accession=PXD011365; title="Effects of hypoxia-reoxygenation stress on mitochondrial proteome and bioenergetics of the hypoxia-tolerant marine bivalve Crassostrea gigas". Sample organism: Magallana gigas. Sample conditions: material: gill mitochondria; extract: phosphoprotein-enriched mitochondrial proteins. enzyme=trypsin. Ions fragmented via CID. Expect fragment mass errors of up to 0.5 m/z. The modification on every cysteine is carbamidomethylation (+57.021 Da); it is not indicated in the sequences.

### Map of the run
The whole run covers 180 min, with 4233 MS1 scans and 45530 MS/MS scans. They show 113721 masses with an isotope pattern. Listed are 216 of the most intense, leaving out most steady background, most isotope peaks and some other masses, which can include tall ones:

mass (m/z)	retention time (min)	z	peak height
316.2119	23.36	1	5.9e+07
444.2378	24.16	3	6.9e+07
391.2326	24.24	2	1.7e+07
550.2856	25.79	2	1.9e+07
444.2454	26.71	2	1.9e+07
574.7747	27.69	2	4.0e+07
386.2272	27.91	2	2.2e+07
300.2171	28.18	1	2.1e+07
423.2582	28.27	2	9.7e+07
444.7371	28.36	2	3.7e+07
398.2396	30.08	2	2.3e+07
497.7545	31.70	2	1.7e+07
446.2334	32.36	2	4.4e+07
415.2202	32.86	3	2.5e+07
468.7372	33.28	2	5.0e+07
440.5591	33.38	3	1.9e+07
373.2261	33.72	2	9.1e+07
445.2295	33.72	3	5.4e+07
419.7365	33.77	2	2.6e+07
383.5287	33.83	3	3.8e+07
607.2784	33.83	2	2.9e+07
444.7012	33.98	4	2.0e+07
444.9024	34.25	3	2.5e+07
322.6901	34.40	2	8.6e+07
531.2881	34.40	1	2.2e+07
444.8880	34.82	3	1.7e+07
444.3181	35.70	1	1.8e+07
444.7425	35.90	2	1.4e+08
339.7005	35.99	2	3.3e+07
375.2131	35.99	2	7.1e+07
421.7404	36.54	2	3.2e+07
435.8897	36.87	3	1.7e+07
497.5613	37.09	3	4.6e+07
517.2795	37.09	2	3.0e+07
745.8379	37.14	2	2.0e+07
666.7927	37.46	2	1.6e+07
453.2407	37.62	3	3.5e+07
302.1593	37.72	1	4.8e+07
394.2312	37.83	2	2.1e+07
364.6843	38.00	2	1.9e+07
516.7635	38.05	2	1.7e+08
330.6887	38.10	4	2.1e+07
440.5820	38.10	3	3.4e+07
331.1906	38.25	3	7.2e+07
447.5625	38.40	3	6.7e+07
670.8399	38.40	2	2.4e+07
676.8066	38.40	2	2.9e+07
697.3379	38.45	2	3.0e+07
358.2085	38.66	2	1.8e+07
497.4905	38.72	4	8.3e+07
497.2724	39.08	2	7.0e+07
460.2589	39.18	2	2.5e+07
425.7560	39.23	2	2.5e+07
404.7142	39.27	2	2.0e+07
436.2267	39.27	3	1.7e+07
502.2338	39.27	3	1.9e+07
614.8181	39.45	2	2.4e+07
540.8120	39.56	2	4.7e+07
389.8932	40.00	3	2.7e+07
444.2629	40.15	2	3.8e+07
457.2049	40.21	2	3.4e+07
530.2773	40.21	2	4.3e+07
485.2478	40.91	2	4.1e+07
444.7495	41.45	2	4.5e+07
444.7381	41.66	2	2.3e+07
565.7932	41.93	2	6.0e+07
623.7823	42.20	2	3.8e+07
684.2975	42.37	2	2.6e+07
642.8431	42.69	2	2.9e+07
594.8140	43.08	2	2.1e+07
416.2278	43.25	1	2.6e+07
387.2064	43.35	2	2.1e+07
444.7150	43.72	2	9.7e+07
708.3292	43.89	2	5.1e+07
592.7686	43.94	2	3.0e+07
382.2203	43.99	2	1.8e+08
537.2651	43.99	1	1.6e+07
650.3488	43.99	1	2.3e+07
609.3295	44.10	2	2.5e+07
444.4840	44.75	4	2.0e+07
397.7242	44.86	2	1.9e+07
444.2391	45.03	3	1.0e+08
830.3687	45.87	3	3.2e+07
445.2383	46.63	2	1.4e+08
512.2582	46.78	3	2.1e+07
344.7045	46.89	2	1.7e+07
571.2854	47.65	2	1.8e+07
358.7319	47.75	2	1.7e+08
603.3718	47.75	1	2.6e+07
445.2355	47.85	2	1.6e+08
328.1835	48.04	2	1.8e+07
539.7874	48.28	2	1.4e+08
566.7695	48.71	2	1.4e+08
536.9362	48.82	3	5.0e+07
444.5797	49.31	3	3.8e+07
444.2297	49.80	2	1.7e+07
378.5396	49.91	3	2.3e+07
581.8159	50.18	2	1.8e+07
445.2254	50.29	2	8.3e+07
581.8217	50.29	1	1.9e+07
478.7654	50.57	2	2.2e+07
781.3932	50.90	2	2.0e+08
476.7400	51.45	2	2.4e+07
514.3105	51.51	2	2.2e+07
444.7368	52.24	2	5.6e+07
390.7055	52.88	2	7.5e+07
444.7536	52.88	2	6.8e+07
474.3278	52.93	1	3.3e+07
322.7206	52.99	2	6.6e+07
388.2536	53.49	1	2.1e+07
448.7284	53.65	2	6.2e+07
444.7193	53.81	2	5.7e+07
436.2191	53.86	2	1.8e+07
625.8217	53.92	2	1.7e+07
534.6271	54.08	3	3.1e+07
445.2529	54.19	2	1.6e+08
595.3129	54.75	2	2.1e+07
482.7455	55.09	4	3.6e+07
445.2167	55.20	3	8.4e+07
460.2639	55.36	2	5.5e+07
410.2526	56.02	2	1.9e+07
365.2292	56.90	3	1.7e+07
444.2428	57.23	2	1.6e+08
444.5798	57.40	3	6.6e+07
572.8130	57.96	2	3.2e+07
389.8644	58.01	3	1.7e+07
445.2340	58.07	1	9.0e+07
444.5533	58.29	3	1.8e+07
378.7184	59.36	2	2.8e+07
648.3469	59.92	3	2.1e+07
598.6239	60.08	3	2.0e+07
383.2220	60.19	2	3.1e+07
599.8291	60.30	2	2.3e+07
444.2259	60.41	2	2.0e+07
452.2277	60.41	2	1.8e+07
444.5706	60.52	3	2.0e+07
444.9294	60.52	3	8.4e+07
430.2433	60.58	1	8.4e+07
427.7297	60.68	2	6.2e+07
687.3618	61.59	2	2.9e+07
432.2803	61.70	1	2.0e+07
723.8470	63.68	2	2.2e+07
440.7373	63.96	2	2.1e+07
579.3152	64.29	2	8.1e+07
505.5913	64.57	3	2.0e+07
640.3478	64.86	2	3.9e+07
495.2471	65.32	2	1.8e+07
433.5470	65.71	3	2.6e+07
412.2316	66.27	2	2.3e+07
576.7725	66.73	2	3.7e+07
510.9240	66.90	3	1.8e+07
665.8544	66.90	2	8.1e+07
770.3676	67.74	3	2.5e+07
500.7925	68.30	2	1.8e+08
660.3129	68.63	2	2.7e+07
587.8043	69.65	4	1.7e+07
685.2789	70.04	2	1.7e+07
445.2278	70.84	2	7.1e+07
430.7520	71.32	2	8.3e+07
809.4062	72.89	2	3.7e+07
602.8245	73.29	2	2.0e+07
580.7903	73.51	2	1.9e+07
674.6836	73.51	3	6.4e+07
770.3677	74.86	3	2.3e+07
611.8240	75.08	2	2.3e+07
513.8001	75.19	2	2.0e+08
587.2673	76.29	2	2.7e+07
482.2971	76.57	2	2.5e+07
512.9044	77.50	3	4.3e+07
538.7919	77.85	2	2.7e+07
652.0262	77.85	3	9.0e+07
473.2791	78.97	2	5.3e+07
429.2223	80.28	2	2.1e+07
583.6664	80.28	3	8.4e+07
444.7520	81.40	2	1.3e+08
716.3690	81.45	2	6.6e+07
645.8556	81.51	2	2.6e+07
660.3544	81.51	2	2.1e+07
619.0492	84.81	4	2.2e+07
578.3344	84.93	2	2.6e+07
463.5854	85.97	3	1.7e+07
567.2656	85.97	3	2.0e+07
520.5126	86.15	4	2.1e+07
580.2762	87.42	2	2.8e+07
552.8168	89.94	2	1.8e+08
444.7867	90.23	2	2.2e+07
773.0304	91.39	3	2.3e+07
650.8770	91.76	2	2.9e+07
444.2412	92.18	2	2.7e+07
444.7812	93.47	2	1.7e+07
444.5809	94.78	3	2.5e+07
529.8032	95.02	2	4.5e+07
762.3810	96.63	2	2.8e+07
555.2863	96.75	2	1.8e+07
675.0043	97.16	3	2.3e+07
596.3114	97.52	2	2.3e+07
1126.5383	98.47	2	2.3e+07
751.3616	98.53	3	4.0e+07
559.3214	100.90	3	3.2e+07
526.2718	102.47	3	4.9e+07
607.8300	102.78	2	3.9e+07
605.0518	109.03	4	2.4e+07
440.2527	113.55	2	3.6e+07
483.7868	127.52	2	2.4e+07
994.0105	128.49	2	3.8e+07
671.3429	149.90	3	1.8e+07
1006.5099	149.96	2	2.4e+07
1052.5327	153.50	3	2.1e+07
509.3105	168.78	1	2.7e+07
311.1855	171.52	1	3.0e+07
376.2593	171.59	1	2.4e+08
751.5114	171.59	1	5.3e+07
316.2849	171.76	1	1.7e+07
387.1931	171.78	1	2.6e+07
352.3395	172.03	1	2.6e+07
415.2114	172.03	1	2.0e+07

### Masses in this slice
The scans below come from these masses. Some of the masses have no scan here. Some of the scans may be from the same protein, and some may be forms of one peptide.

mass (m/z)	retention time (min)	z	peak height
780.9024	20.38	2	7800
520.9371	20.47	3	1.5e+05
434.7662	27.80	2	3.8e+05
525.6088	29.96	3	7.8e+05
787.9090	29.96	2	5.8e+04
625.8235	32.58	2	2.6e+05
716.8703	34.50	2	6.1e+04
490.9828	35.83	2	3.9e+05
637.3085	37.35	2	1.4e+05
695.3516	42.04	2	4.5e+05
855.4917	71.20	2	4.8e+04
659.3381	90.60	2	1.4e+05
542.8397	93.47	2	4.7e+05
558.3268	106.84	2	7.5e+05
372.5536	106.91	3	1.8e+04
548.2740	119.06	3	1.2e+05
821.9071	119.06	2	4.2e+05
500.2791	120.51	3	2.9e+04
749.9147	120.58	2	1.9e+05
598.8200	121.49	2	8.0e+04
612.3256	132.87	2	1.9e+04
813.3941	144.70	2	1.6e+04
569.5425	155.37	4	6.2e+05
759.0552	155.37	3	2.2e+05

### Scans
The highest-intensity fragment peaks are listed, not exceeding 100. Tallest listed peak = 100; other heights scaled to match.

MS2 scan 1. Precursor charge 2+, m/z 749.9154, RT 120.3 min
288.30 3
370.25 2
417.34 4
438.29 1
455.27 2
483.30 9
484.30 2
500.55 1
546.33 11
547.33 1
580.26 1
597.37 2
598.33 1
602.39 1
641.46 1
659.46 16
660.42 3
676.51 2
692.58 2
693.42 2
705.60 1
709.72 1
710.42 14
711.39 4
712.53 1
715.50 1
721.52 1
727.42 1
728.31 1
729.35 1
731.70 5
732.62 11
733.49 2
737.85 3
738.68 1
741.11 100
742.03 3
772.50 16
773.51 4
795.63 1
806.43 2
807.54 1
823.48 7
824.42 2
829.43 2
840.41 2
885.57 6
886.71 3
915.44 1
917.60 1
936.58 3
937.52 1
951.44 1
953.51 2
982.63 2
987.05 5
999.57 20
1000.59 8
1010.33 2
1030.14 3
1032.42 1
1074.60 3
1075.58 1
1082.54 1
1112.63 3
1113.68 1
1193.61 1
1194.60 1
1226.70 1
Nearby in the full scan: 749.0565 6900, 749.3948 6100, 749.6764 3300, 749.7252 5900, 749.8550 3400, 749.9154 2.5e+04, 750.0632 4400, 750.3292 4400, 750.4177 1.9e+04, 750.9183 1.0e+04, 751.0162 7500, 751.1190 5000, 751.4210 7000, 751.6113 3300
Call: QGSNINLLLEELR [0.99]
Assignments:
* 288.30 = y2
* 417.34 = y3
* 546.33 = y4
* 659.46 = y5
* 772.50 = y6
* 885.57 = y7
* 999.57 = y8
* 1112.63 = y9
* 953.51 = b9
* 370.25 = b4-NH3
* 483.30 = b5-NH3
* 597.37 = b6-NH3
* 710.42 = b7-NH3
* 823.48 = b8-NH3
* 936.58 = b9-NH3
* 741.11 = precursor-H2O++
* 484.30 = b5-NH3 13C
* 547.33 = y4 13C
* 598.33 = b6-NH3 13C
* 660.42 = y5 13C
* 711.39 = b7-NH3 13C
* 773.51 = y6 13C
* 824.42 = b8-NH3 13C
* 886.71 = y7 13C
* 937.52 = b9-NH3 13C
* 1000.59 = y8 13C
* 1113.68 = y9 13C

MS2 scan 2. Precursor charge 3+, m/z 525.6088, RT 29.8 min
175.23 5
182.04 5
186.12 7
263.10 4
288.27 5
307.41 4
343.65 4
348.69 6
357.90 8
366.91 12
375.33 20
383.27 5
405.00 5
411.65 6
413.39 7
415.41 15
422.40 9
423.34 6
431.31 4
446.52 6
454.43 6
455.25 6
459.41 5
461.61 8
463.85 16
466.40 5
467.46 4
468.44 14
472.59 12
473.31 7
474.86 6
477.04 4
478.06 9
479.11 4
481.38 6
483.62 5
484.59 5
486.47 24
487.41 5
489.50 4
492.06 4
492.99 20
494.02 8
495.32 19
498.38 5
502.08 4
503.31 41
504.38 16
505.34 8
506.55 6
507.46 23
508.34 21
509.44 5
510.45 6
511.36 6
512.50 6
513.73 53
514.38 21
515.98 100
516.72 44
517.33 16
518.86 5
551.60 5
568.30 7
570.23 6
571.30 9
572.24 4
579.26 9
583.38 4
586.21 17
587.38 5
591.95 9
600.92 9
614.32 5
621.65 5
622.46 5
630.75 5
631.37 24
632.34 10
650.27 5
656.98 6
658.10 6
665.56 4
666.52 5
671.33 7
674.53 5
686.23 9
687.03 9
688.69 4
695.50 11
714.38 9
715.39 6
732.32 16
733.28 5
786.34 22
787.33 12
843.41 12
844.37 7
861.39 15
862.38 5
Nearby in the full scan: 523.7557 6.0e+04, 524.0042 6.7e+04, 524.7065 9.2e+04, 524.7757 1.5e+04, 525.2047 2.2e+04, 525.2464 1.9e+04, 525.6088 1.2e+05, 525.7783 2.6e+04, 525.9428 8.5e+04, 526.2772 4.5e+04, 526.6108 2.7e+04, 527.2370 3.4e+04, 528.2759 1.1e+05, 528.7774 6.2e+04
Call: GKEGTIQETQQSLR [0.99]
Assignments:
* 288.27 = y2
* 375.33 = y3
* 503.31 = y4
* 631.37 = y5
* 732.32 = y6
* 366.91 = y6++
* 861.39 = y7
* 495.32 = y8++
* 695.50 = y12++
* 186.12 = b2
* 473.31 = b5
* 586.21 = b6
* 714.38 = b7
* 357.90 = b7++
* 843.41 = b8
* 472.59 = b9++
* 600.92 = b11++
* 568.30 = b6-H2O
* 463.85 = b9-H2O++
* 591.95 = b11-H2O++
* 422.40 = b8++ or y7-H2O++
* 504.38 = y4 13C
* 587.38 = b6 13C
* 632.34 = y5 13C
* 733.28 = y6 13C
* 862.38 = y7 13C

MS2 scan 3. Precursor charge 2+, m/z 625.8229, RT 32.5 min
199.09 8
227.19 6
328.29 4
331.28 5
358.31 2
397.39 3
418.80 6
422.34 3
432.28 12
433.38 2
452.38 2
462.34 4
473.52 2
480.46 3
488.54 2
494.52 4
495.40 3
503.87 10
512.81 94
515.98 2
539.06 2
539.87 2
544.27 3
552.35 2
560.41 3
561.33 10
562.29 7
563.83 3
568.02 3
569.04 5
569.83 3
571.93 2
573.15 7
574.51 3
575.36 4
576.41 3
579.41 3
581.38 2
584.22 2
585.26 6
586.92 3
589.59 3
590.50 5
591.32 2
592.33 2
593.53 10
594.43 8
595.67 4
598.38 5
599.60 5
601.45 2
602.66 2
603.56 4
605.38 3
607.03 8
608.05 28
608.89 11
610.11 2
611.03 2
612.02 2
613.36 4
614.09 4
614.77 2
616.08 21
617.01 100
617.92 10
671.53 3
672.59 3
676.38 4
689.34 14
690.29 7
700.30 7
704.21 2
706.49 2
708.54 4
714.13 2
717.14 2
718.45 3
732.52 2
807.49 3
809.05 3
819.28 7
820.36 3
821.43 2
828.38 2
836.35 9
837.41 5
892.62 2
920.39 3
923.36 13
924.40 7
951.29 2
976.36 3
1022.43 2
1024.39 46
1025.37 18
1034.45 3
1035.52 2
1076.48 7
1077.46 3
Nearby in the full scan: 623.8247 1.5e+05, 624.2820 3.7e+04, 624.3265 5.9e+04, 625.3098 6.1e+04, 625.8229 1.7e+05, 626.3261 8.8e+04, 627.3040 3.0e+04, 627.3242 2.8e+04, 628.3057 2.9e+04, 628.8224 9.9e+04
Call: LITSM[Oxidation]QETGVR [0.99]
Assignments:
* 432.28 = y4
* 561.33 = y5
* 689.34 = y6
* 836.35 = y7
* 923.36 = y8
* 1024.39 = y9
* 512.81 = y9++
* 227.19 = b2
* 920.39 = b8
* 1076.48 = b10
* 503.87 = y9-H2O++
* 617.01 = precursor-H2O++
* 433.38 = y4 13C
* 837.41 = y7 13C
* 924.40 = y8 13C
* 1025.37 = y9 13C
* 1077.46 = b10 13C

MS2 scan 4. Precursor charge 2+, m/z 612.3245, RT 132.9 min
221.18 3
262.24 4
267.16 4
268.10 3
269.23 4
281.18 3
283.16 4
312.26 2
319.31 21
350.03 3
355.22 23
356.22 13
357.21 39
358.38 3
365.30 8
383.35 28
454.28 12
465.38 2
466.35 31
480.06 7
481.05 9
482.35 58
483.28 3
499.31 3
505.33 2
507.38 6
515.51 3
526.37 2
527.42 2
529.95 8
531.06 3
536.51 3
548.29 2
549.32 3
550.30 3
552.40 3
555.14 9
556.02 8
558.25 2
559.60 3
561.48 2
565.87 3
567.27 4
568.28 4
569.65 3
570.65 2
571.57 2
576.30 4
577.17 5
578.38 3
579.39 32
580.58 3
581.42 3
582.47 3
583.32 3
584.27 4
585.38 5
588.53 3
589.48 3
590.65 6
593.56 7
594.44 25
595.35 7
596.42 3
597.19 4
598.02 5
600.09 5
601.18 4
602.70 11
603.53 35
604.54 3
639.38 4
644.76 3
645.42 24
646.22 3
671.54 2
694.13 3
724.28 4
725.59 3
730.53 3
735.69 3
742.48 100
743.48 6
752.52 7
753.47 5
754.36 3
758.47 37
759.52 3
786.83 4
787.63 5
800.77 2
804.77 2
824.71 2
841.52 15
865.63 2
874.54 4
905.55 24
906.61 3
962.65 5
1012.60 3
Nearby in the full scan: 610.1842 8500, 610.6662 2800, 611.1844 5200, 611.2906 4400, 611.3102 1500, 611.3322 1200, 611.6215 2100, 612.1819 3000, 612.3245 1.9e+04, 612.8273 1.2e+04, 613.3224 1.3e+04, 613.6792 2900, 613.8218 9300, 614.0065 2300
Call: [Gln->pyro-Glu]-QVTAVYLFGSR [0.99]
Assignments:
* 262.24 = y2
* 319.31 = y3
* 466.35 = y4
* 579.39 = y5
* 742.48 = y6
* 841.52 = y7
* 312.26 = b3
* 383.35 = b4
* 482.35 = b5
* 645.42 = b6
* 758.47 = b7
* 905.55 = b8
* 962.65 = b9
* 365.30 = b4-H2O
* 355.22 = a4
* 454.28 = a5
* 603.53 = precursor-H2O++
* 483.28 = b5 13C
* 580.58 = y5 13C
* 646.22 = b6 13C
* 743.48 = y6 13C
* 759.52 = b7 13C
* 906.61 = b8 13C

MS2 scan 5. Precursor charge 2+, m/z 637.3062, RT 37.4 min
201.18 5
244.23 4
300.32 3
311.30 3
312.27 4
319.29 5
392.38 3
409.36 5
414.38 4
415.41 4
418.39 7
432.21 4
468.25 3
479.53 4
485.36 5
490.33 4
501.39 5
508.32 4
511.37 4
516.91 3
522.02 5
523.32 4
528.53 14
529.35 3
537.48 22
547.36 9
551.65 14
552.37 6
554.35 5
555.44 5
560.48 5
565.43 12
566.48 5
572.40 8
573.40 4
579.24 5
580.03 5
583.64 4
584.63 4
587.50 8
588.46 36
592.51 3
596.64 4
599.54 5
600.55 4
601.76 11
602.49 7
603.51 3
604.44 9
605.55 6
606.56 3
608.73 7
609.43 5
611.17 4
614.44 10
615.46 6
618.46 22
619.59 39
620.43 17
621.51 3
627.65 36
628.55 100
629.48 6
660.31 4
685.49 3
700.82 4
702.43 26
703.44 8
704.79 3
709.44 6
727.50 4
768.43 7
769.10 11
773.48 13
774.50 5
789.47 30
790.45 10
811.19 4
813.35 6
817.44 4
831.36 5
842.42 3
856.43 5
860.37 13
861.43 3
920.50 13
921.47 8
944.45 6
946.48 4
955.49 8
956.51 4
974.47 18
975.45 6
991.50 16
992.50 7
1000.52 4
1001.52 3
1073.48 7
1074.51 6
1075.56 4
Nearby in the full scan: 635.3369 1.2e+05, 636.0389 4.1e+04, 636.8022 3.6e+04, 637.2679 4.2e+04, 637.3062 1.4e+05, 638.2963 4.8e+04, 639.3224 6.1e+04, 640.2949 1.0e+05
Call: GPQAMSHFVGSR [0.99]
Assignments:
* 319.29 = y3
* 418.39 = y4
* 565.43 = y5
* 702.43 = y6
* 789.47 = y7
* 920.50 = y8
* 991.50 = y9
* 485.36 = b5
* 572.40 = b6
* 709.44 = b7
* 856.43 = b8
* 955.49 = b9
* 244.23 = y2-H2O
* 547.36 = y5-H2O
* 974.47 = y9-NH3
* 468.25 = b5-NH3
* 554.35 = b6-H2O
* 628.55 = precursor-H2O++
* 566.48 = y5 13C
* 703.44 = y6 13C
* 790.45 = y7 13C
* 921.47 = y8 13C
* 956.51 = b9 13C
* 975.45 = y9-NH3 13C
* 992.50 = y9 13C

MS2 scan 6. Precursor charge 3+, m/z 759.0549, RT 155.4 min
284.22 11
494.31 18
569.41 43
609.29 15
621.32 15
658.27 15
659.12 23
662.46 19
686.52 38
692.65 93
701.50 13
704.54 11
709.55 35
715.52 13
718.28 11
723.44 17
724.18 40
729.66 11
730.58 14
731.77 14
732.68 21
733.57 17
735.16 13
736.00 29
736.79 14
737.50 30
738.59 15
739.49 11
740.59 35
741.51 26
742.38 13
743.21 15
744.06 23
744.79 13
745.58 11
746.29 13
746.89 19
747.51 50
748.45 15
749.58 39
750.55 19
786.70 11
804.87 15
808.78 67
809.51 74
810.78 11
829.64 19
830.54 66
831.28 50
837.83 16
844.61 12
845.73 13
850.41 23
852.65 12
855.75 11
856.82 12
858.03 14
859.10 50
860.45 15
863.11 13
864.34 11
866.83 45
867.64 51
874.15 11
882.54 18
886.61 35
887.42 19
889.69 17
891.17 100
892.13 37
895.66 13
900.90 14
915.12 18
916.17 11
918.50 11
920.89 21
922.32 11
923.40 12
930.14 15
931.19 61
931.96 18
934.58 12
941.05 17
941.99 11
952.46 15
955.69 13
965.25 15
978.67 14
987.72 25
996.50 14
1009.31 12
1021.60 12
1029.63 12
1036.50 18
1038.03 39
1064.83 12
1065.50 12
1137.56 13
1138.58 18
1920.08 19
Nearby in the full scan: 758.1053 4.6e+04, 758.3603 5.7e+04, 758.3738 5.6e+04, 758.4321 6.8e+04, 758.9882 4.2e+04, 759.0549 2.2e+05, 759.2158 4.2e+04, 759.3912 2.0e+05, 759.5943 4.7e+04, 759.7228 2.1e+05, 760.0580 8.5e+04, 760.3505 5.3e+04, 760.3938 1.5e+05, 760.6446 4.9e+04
Call: AETLKDFFGETGELKDFLSK [0.99]
Assignments:
* 494.31 = y4
* 609.29 = y5
* 737.50 = y6
* 850.41 = y7
* 1036.50 = y9
* 1137.56 = y10
* 569.41 = y10++
* 662.46 = y12++
* 736.00 = y13++
* 809.51 = y14++
* 866.83 = y15++
* 931.19 = y16++
* 621.32 = y16+++
* 987.72 = y17++
* 1038.03 = y18++
* 692.65 = y18+++
* 658.27 = b6
* 952.46 = b8
* 1009.31 = b9
* 1138.58 = b10
* 891.17 = b16++
* 965.25 = b17++
* 1021.60 = b18++
* 1065.50 = b19++
* 284.22 = b3-H2O
* 882.54 = b16-H2O++
* 738.59 = y6 13C

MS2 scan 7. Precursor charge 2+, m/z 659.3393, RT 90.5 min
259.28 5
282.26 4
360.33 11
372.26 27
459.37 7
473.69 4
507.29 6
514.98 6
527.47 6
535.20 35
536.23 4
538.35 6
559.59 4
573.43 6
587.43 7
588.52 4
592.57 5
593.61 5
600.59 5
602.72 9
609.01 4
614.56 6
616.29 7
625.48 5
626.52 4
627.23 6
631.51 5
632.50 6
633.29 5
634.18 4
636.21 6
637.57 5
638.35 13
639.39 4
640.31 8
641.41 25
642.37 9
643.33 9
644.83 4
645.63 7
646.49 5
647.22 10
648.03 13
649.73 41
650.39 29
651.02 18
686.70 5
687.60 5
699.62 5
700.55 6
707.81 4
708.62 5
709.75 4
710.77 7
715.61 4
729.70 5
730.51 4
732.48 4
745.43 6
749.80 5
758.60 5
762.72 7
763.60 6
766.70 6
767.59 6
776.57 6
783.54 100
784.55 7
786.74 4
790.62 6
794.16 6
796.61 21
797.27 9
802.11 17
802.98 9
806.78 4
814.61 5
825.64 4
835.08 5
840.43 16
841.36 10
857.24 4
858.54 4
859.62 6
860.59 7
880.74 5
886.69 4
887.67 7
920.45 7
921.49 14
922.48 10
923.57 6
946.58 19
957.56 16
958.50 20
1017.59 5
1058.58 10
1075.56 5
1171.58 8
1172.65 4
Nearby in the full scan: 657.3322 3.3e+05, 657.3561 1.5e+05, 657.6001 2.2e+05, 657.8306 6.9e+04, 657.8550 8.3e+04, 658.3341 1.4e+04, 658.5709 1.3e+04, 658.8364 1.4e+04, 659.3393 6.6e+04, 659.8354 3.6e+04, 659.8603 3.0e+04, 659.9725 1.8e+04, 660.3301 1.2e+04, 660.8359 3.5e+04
Call: [Acetyl]-AEEYPINVNVK [0.98]
Assignments:
* 360.33 = y3
* 459.37 = y4
* 573.43 = y5
* 783.54 = y7
* 946.58 = y8
* 1075.56 = y9
* 372.26 = b3
* 535.20 = b4
* 745.43 = b6
* 958.50 = b8
* 1171.58 = b10
* 1058.58 = y9-NH3
* 507.29 = a4
* 650.39 = precursor-H2O++
* 536.23 = b4 13C
* 784.55 = y7 13C
* 1172.65 = b10 13C

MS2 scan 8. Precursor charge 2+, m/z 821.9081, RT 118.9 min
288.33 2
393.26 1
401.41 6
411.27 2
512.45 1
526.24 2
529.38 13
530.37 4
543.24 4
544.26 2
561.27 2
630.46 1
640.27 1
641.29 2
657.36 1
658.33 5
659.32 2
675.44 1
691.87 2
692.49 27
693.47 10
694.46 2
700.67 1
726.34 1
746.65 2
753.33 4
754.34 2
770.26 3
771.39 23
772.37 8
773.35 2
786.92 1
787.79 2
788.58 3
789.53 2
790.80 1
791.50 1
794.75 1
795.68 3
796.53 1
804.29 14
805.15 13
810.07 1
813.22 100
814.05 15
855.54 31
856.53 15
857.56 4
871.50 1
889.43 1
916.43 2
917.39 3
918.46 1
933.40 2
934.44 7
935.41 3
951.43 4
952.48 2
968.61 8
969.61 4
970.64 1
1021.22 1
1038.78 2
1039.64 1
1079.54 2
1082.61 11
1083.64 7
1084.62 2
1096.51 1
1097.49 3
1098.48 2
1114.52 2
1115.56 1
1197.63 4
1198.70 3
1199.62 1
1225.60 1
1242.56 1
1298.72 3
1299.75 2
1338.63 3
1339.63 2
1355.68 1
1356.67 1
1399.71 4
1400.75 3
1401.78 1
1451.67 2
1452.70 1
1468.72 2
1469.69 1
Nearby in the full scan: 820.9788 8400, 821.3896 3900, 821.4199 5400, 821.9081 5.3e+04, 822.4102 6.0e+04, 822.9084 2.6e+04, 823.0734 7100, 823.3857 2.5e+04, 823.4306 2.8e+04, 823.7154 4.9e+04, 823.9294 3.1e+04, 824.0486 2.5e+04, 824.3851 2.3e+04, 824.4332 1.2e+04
Call: QDTTDNLYYQLLR [0.99]
Assignments:
* 288.33 = y2
* 401.41 = y3
* 529.38 = y4
* 692.49 = y5
* 855.54 = y6
* 968.61 = y7
* 1082.61 = y8
* 1197.63 = y9
* 1298.72 = y10
* 1399.71 = y11
* 951.43 = b8
* 543.24 = b5-H2O
* 658.33 = b6-NH3
* 771.39 = b7-NH3
* 934.44 = b8-NH3
* 1097.49 = b9-NH3
* 1338.63 = b11-NH3
* 813.22 = precursor-H2O++
* 530.37 = y4 13C
* 659.32 = b6-NH3 13C
* 693.47 = y5 13C
* 772.37 = b7-NH3 13C
* 856.53 = y6 13C
* 935.41 = b8-NH3 13C
* 952.48 = b8 13C
* 969.61 = y7 13C
* 1083.64 = y8 13C
* 1098.48 = b9-NH3 13C
* 1198.70 = y9 13C
* 1299.75 = y10 13C
* 1339.63 = b11-NH3 13C
* 1400.75 = y11 13C

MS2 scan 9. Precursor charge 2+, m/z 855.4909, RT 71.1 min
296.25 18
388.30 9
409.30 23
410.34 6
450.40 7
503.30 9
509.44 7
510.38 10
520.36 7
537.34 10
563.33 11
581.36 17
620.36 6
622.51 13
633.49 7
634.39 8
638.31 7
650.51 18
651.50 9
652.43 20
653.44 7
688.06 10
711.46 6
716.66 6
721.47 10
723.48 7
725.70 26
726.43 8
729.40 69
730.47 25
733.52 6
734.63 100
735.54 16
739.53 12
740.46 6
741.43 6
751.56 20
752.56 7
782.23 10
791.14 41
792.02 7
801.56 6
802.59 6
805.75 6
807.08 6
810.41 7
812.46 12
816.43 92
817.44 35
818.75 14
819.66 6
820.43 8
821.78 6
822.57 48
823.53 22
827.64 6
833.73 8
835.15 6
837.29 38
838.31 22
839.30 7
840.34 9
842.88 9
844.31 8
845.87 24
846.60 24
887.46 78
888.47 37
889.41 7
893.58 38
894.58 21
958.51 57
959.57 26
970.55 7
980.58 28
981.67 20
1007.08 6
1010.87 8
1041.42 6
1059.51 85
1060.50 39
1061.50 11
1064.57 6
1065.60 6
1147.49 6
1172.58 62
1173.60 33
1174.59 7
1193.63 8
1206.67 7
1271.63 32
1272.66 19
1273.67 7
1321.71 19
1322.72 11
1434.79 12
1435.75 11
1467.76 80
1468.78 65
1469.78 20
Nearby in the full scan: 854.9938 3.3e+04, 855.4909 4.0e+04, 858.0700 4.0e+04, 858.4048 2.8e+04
Call: KIPVVITAASPEDIQK at M+1 [0.90]
Assignments:
* 388.30 = y3
* 503.30 = y4
* 729.40 = y6
* 816.43 = y7
* 887.46 = y8
* 958.51 = y9
* 1059.51 = y10
* 1172.58 = y11
* 1271.63 = y12
* 1467.76 = y14
* 734.63 = y14++
* 791.14 = y15++
* 537.34 = b5
* 650.51 = b6
* 751.56 = b7
* 822.57 = b8
* 893.58 = b9
* 980.58 = b10
* 1206.67 = b12
* 1321.71 = b13
* 1434.79 = b14
* 711.46 = y6-H2O
* 1041.42 = y10-H2O
* 520.36 = b5-NH3
* 633.49 = b6-NH3
* 733.52 = b7-H2O
* 509.44 = a5
* 622.51 = a6
* 723.48 = a7
* 845.87 = precursor-H2O++
* 651.50 = b6 13C
* 730.47 = y6 13C
* 752.56 = b7 13C
* 817.44 = y7 13C
* 823.53 = b8 13C
* 888.47 = y8 13C
* 894.58 = b9 13C
* 959.57 = y9 13C
* 981.67 = b10 13C
* 1060.50 = y10 13C
* 1173.60 = y11 13C
* 1272.66 = y12 13C
* 1322.72 = b13 13C
* 1435.75 = b14 13C
* 1468.78 = y14 13C

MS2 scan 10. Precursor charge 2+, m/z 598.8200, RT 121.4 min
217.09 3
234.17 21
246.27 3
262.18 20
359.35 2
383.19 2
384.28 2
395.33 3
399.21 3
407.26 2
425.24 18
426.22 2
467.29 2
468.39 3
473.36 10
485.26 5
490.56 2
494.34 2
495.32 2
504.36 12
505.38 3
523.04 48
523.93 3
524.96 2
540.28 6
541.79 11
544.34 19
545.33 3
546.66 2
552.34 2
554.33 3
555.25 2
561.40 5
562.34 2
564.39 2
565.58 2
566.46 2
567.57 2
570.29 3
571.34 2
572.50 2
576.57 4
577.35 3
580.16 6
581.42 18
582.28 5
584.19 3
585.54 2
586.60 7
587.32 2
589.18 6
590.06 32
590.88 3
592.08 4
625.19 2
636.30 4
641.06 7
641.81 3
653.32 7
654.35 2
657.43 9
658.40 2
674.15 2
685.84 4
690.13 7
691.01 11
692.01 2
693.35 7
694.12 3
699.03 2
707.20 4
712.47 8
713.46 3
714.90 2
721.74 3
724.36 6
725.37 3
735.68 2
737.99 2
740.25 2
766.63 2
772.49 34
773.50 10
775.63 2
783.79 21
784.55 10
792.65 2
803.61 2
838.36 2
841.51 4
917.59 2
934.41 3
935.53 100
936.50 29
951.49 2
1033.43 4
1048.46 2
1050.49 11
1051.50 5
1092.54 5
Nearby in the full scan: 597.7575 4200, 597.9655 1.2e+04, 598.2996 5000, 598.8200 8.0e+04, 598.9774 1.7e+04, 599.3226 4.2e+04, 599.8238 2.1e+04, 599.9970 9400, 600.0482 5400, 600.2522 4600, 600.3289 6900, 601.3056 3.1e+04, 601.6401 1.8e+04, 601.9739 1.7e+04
Call: NFYDIANLVK [0.99]
Assignments:
* 246.27 = y2
* 473.36 = y4
* 544.34 = y5
* 657.43 = y6
* 772.49 = y7
* 935.53 = y8
* 541.79 = y9++
* 262.18 = b2
* 425.24 = b3
* 540.28 = b4
* 653.32 = b5
* 724.36 = b6
* 838.36 = b7
* 951.49 = b8
* 1050.49 = b9
* 636.30 = b5-NH3
* 934.41 = b8-NH3
* 1033.43 = b9-NH3
* 234.17 = a2
* 590.06 = precursor-H2O++
* 426.22 = b3 13C
* 545.33 = y5 13C
* 654.35 = b5 13C
* 658.40 = y6 13C
* 725.37 = b6 13C
* 773.50 = y7 13C
* 936.50 = y8 13C
* 1051.50 = b9 13C

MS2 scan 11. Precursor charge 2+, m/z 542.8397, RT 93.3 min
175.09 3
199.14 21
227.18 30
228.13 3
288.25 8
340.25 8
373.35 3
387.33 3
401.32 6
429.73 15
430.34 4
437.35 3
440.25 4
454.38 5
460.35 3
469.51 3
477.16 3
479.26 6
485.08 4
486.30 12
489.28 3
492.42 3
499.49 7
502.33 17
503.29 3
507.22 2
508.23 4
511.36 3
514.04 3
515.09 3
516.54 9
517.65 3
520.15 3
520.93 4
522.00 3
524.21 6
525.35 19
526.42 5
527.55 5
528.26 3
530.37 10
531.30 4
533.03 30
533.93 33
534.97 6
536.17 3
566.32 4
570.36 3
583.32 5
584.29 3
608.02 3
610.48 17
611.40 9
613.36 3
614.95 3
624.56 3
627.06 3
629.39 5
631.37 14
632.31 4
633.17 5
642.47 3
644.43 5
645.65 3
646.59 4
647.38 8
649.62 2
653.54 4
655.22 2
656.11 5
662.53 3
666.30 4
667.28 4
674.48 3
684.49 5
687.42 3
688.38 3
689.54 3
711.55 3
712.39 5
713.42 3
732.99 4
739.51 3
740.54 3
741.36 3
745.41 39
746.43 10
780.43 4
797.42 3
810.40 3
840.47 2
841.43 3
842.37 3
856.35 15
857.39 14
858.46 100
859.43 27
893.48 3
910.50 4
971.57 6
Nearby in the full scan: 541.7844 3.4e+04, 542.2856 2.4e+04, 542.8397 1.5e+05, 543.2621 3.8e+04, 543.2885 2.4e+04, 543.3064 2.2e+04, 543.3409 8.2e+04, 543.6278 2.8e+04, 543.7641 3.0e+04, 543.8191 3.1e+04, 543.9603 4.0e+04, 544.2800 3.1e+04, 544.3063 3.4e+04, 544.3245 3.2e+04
Call: ILLNETLLR [0.99]
Assignments:
* 175.09 = y1
* 288.25 = y2
* 401.32 = y3
* 502.33 = y4
* 631.37 = y5
* 745.41 = y6
* 858.46 = y7
* 429.73 = y7++
* 971.57 = y8
* 486.30 = y8++
* 227.18 = b2
* 340.25 = b3
* 454.38 = b4
* 583.32 = b5
* 797.42 = b7
* 910.50 = b8
* 613.36 = y5-H2O
* 840.47 = y7-H2O
* 841.43 = y7-NH3
* 566.32 = b5-NH3
* 780.43 = b7-NH3
* 893.48 = b8-NH3
* 199.14 = a2
* 533.93 = precursor-H2O++
* 503.29 = y4 13C
* 632.31 = y5 13C
* 746.43 = y6 13C
* 859.43 = y7 13C

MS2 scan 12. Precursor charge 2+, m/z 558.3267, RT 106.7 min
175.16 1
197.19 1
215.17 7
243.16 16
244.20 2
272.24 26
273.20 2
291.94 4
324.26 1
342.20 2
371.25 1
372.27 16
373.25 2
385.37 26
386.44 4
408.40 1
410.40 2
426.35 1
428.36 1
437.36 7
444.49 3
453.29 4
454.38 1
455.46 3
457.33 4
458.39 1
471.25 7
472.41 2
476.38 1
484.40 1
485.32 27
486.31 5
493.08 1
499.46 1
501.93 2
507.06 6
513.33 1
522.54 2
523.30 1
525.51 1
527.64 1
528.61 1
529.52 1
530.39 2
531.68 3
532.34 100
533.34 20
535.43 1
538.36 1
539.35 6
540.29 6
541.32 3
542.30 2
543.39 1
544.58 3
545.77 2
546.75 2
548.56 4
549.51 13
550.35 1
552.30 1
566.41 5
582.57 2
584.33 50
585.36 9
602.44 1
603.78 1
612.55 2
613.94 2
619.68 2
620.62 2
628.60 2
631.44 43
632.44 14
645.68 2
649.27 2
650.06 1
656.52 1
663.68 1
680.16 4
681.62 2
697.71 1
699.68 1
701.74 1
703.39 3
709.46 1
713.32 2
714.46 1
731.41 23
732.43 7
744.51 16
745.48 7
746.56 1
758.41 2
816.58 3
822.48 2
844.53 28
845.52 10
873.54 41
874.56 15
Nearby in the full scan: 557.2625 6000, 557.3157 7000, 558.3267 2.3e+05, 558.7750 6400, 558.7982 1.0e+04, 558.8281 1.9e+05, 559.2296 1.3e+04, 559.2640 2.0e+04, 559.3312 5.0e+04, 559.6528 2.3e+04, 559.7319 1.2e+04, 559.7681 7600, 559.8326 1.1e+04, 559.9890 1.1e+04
Call: LEELVFIPR [0.99]
Assignments:
* 272.24 = y2
* 385.37 = y3
* 532.34 = y4
* 631.44 = y5
* 744.51 = y6
* 873.54 = y7
* 437.36 = y7++
* 501.93 = y8++
* 243.16 = b2
* 372.27 = b3
* 485.32 = b4
* 584.33 = b5
* 731.41 = b6
* 844.53 = b7
* 566.41 = b5-H2O
* 215.17 = a2
* 457.33 = a4
* 703.39 = a6
* 549.51 = precursor-H2O++
* 373.25 = b3 13C
* 386.44 = y3 13C
* 486.31 = b4 13C
* 533.34 = y4 13C
* 585.36 = b5 13C
* 632.44 = y5 13C
* 732.43 = b6 13C
* 745.48 = y6 13C
* 845.52 = b7 13C
* 874.56 = y7 13C

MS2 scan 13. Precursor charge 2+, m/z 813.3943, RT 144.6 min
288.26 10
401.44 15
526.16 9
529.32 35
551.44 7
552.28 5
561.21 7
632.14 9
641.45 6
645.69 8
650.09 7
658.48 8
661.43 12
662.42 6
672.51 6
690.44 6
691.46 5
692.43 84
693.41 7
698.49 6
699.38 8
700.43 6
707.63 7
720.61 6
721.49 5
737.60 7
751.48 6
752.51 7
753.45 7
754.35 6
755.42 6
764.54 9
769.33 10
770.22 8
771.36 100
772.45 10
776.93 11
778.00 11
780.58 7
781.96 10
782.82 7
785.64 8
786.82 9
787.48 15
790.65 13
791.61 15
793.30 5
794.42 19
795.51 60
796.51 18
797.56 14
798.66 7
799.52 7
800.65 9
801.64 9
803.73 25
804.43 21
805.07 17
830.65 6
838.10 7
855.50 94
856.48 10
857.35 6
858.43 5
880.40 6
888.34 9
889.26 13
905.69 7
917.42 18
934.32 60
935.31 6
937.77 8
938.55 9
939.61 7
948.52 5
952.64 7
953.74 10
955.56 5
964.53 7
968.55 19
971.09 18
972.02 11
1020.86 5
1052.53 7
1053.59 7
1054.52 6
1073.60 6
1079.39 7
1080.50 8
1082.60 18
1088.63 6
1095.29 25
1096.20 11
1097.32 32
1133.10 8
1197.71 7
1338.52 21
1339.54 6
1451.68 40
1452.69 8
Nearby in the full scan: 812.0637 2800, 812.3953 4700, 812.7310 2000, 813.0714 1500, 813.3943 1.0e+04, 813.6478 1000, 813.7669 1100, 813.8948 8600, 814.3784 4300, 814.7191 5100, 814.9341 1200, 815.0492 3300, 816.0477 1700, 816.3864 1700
Compared with scan 8, this peptide measures about 17.03 Da lighter. Shared peaks include that scan's y2, y3, y4, y5, y6, y7, y8 and y9. Moved by the same mass: that scan's b8 to 934.32.
Call: [Gln->pyro-Glu]-QDTTDNLYYQLLR [0.99]
Assignments:
* 288.26 = y2
* 401.44 = y3
* 529.32 = y4
* 692.43 = y5
* 855.50 = y6
* 968.55 = y7
* 1082.60 = y8
* 1197.71 = y9
* 771.36 = b7
* 934.32 = b8
* 1097.32 = b9
* 1338.52 = b11
* 1451.68 = b12
* 526.16 = b5-H2O
* 917.42 = b8-NH3
* 1079.39 = b9-H2O
* 1080.50 = b9-NH3
* 804.43 = precursor-H2O++
* 693.41 = y5 13C
* 772.45 = b7 13C
* 856.48 = y6 13C
* 935.31 = b8 13C
* 1339.54 = b11 13C
* 1452.69 = b12 13C

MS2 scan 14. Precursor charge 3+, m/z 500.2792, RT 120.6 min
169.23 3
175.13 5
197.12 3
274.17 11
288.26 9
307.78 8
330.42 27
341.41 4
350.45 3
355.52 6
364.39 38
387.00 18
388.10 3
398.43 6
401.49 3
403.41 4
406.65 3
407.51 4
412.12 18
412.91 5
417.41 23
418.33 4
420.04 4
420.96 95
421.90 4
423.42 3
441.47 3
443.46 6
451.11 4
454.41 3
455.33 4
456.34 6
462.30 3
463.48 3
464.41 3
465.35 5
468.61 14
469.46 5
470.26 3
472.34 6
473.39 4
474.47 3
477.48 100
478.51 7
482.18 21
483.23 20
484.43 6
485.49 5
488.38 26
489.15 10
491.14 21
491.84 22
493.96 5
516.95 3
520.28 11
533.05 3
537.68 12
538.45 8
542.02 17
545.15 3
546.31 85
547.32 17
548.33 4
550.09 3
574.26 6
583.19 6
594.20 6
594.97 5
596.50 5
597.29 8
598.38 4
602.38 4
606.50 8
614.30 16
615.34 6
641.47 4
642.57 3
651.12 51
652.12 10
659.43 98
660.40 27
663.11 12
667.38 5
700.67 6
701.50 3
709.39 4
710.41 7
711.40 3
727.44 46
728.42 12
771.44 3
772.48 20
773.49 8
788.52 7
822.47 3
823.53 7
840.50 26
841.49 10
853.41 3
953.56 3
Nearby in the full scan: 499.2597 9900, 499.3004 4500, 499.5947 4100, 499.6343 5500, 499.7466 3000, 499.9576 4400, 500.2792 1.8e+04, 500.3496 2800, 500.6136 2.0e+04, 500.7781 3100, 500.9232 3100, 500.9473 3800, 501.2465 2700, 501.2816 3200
Same neutral mass as scan 1, at another charge and at about the same time. Recurring here: that scan's b9, y2, y3, y4, y5 and y6.
Call: QGSNINLLLEELR [0.99]
Assignments:
* 175.13 = y1
* 288.26 = y2
* 417.41 = y3
* 546.31 = y4
* 659.43 = y5
* 330.42 = y5++
* 772.48 = y6
* 387.00 = y6++
* 614.30 = b6
* 727.44 = b7
* 364.39 = b7++
* 840.50 = b8
* 420.96 = b8++
* 953.56 = b9
* 477.48 = b9++
* 542.02 = b10++
* 606.50 = b11++
* 663.11 = b12++
* 482.18 = b5-H2O
* 418.33 = y3 13C
* 547.32 = y4 13C
* 615.34 = b6 13C
* 660.40 = y5 13C
* 728.42 = b7 13C
* 773.49 = y6 13C
* 841.49 = b8 13C

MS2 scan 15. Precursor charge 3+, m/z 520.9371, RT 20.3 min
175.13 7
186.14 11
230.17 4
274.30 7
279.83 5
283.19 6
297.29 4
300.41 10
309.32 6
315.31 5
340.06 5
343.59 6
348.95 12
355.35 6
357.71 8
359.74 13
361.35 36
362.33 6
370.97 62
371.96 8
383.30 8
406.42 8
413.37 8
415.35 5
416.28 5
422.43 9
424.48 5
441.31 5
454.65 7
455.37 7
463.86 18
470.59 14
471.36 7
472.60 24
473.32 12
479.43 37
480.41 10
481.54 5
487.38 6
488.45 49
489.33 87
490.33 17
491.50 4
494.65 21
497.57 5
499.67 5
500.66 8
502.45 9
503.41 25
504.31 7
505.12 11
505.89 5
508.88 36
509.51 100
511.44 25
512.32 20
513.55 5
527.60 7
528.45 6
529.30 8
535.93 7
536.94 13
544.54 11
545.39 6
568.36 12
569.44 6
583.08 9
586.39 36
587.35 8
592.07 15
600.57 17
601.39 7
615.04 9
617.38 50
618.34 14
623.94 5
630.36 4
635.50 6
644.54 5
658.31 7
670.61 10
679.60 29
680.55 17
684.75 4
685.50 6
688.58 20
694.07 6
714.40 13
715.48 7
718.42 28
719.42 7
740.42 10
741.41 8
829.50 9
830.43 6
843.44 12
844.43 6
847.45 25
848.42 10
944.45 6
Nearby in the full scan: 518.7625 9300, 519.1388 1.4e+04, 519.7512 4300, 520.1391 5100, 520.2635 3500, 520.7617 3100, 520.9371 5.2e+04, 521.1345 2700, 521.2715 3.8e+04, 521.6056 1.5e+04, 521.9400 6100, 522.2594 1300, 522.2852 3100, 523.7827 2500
Call: GKEGTIQETQQSVR [0.99]
Assignments:
* 175.13 = y1
* 274.30 = y2
* 361.35 = y3
* 489.33 = y4
* 617.38 = y5
* 718.42 = y6
* 359.74 = y6++
* 847.45 = y7
* 488.45 = y8++
* 623.94 = y11++
* 688.58 = y12++
* 186.14 = b2
* 315.31 = b3
* 473.32 = b5
* 586.39 = b6
* 714.40 = b7
* 357.71 = b7++
* 843.44 = b8
* 422.43 = b8++
* 944.45 = b9
* 536.94 = b10++
* 829.50 = y7-H2O
* 479.43 = y8-H2O++
* 615.04 = y11-H2O++
* 568.36 = b6-H2O
* 348.95 = b7-H2O++
* 413.37 = b8-H2O++
* 463.86 = b9-H2O++
* 592.07 = b11-H2O++
* 362.33 = y3 13C
* 490.33 = y4 13C
* 569.44 = b6-H2O 13C
* 587.35 = b6 13C
* 618.34 = y5 13C
* 715.48 = b7 13C
* 719.42 = y6 13C
* 844.43 = b8 13C
* 848.42 = y7 13C

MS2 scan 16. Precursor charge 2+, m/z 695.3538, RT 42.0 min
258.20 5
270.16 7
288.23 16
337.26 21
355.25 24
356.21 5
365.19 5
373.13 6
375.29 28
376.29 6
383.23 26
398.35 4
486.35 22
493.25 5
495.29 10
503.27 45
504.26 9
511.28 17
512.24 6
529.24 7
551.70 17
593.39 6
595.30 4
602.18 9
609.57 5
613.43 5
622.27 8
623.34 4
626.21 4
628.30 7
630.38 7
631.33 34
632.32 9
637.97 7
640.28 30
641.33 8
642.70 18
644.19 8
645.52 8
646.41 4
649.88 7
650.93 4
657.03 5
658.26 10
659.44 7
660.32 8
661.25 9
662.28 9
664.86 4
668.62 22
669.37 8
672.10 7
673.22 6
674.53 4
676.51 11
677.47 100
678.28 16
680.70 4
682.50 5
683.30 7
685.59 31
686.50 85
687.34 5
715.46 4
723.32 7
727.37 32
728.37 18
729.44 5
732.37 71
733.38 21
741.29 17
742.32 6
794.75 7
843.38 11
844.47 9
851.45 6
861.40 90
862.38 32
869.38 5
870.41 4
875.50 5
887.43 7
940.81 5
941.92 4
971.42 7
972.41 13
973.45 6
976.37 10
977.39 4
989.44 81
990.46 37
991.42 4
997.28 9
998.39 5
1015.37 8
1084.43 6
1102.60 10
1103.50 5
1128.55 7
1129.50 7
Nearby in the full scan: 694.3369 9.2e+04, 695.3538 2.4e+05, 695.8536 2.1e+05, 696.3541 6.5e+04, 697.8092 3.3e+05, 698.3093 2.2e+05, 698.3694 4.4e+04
Against scan 2, the neutral mass is about 185.11 Da lighter. The peaks in common include that scan's y2, y3, y4, y5, y6, y7 and y8++. Moved by the same mass: scan 2's b7 to 529.24 (b5 here), b8 to 658.26 (b6 here).
Call: EGTIQETQQSLR [0.99]
Assignments:
* 288.23 = y2
* 375.29 = y3
* 503.27 = y4
* 631.33 = y5
* 732.37 = y6
* 861.40 = y7
* 989.44 = y8
* 495.29 = y8++
* 1102.60 = y9
* 551.70 = y9++
* 529.24 = b5
* 658.26 = b6
* 887.43 = b8
* 1015.37 = b9
* 843.38 = y7-H2O
* 971.42 = y8-H2O
* 972.41 = y8-NH3
* 383.23 = b4-H2O
* 511.28 = b5-H2O
* 640.28 = b6-H2O
* 741.29 = b7-H2O
* 869.38 = b8-H2O
* 1084.43 = b10-H2O
* 373.13 = a4
* 486.35 = y8-H2O++ or y4-NH3
* 686.50 = precursor-H2O++
* 376.29 = y3 13C
* 504.26 = y4 13C
* 632.32 = y5 13C
* 641.33 = b6-H2O 13C
* 733.38 = y6 13C
* 862.38 = y7 13C
* 973.45 = y8-NH3 13C
* 990.46 = y8 13C
* 1103.50 = y9 13C

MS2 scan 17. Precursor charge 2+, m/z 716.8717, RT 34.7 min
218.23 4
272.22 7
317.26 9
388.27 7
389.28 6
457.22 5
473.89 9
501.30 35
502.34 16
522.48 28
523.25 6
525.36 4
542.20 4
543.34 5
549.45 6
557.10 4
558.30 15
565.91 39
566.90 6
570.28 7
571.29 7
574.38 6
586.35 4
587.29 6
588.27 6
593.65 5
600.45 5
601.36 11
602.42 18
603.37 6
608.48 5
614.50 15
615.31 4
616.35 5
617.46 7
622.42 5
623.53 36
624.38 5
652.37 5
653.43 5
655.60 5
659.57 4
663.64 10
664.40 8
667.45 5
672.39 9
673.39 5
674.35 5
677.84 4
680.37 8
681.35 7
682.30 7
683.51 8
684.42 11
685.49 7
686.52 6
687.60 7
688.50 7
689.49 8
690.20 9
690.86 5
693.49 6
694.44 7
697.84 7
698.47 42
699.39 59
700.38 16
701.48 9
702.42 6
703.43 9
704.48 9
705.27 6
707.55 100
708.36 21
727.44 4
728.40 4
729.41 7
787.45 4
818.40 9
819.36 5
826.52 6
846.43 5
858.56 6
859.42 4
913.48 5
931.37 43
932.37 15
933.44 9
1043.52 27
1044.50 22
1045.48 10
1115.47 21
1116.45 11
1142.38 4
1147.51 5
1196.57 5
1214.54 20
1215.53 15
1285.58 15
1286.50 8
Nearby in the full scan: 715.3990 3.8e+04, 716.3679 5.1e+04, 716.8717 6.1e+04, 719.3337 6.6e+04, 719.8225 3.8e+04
Call: SVDSPKDSDIAVAK at M+1 [0.99]
Assignments:
* 218.23 = y2
* 317.26 = y3
* 388.27 = y4
* 501.30 = y5
* 616.35 = y6
* 703.43 = y7
* 818.40 = y8
* 473.89 = y9++
* 1043.52 = y10
* 522.48 = y10++
* 565.91 = y11++
* 623.53 = y12++
* 729.41 = b7
* 931.37 = b9
* 1115.47 = b11
* 558.30 = b11++
* 1214.54 = b12
* 1285.58 = b13
* 1196.57 = b12-H2O
* 586.35 = a6
* 707.55 = precursor-H2O++
* 502.34 = y5 13C
* 819.36 = y8 13C
* 932.37 = b9 13C
* 1116.45 = b11 13C
* 1215.53 = b12 13C
* 1286.50 = b13 13C

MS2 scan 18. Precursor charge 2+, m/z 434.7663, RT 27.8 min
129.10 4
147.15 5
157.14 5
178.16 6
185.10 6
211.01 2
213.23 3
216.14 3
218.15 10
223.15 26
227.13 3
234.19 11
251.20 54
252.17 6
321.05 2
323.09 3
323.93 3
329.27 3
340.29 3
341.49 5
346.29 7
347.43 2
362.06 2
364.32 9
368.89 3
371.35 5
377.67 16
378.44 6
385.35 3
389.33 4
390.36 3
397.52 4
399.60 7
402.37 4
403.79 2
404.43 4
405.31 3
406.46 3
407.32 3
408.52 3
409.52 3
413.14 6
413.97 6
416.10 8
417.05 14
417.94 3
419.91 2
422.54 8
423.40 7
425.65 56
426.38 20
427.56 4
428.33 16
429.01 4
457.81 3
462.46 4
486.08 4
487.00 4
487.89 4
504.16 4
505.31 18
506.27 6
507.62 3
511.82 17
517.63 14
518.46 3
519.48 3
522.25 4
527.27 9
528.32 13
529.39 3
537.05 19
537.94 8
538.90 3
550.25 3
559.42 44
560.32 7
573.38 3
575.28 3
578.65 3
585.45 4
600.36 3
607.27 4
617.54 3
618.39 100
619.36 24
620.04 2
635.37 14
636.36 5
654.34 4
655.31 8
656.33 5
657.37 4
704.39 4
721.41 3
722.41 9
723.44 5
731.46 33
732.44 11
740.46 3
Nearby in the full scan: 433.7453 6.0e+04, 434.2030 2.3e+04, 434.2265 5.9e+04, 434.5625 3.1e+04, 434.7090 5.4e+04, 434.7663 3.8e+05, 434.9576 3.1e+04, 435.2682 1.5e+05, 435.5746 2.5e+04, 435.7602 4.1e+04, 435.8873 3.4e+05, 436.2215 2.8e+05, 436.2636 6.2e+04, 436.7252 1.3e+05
Call: HLITGISK [0.99]
Assignments:
* 147.15 = y1
* 234.19 = y2
* 505.31 = y5
* 618.39 = y6
* 731.46 = y7
* 251.20 = b2
* 364.32 = b3
* 522.25 = b5
* 635.37 = b6
* 722.41 = b7
* 129.10 = y1-H2O
* 216.14 = y2-H2O
* 329.27 = y3-H2O
* 600.36 = y6-H2O
* 346.29 = b3-H2O
* 704.39 = b7-H2O
* 223.15 = a2
* 425.65 = precursor-H2O++
* 506.27 = y5 13C
* 619.36 = y6 13C
* 636.36 = b6 13C
* 723.44 = b7 13C
* 732.44 = y7 13C

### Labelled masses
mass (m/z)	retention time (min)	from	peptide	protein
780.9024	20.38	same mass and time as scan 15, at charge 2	GKEGTIQETQQSVR	a variant or close relative of Small ribosomal subunit protein mS31 (A0A8W8JDX6)
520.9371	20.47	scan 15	GKEGTIQETQQSVR	a variant or close relative of Small ribosomal subunit protein mS31 (A0A8W8JDX6)
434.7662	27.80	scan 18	HLITGISK	Uncharacterized protein (A0A8W8JJY3)
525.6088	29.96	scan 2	GKEGTIQETQQSLR	Small ribosomal subunit protein mS31 (A0A8W8JDX6)
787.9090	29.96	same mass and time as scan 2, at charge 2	GKEGTIQETQQSLR	Small ribosomal subunit protein mS31 (A0A8W8JDX6)
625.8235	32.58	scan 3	LITSM[Oxidation]QETGVR	Small ribosomal subunit protein mS31 (A0A8W8JDX6)
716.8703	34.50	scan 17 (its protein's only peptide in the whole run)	SVDSPKDSDIAVAK at M+1	Transmembrane protein 69 (A0A8W8IYP0) (rests on one peptide)
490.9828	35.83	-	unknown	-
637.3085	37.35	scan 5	GPQAMSHFVGSR	Small ribosomal subunit protein mS31 (A0A8W8JDX6)
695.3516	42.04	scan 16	EGTIQETQQSLR	Small ribosomal subunit protein mS31 (A0A8W8JDX6)
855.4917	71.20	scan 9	KIPVVITAASPEDIQK at M+1	Small ribosomal subunit protein mS31 (A0A8W8JDX6)
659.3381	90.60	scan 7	[Acetyl]-AEEYPINVNVK	Uncharacterized protein (K1R0U3)
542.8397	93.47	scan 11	ILLNETLLR	Uncharacterized protein (A0A8W8JJY3)
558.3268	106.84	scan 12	LEELVFIPR	Small ribosomal subunit protein mS31 (A0A8W8JDX6)
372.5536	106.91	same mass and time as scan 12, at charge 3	LEELVFIPR	Small ribosomal subunit protein mS31 (A0A8W8JDX6)
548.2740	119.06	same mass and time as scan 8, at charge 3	QDTTDNLYYQLLR	a variant or close relative of Small ribosomal subunit protein mS31 (A0A8W8JDX6)
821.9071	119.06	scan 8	QDTTDNLYYQLLR	a variant or close relative of Small ribosomal subunit protein mS31 (A0A8W8JDX6)
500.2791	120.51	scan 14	QGSNINLLLEELR	Small ribosomal subunit protein mS31 (A0A8W8JDX6)
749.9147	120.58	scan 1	QGSNINLLLEELR	Small ribosomal subunit protein mS31 (A0A8W8JDX6)
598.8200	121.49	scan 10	NFYDIANLVK	Peroxisomal membrane protein 11B (K1Q1M9)
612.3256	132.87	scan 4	[Gln->pyro-Glu]-QVTAVYLFGSR	a variant or close relative of Small ribosomal subunit protein mS31 (A0A8W8JDX6)
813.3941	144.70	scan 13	[Gln->pyro-Glu]-QDTTDNLYYQLLR	a variant or close relative of Small ribosomal subunit protein mS31 (A0A8W8JDX6)
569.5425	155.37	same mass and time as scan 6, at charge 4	AETLKDFFGETGELKDFLSK	Small ribosomal subunit protein mS31 (A0A8W8JDX6)
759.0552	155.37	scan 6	AETLKDFFGETGELKDFLSK	Small ribosomal subunit protein mS31 (A0A8W8JDX6)

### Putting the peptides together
- Scans 1, 2, 3, 4, 5, 6, 8, 9, 12, 13, 14, 15 and 16: 11 peptides of Small ribosomal subunit protein mS31 (A0A8W8JDX6, Magallana gigas) or of its close relatives.
- Scans 11 and 18: 2 peptides of Uncharacterized protein (A0A8W8JJY3, Magallana gigas). These scans cover residues 475-491 of its 656 residues.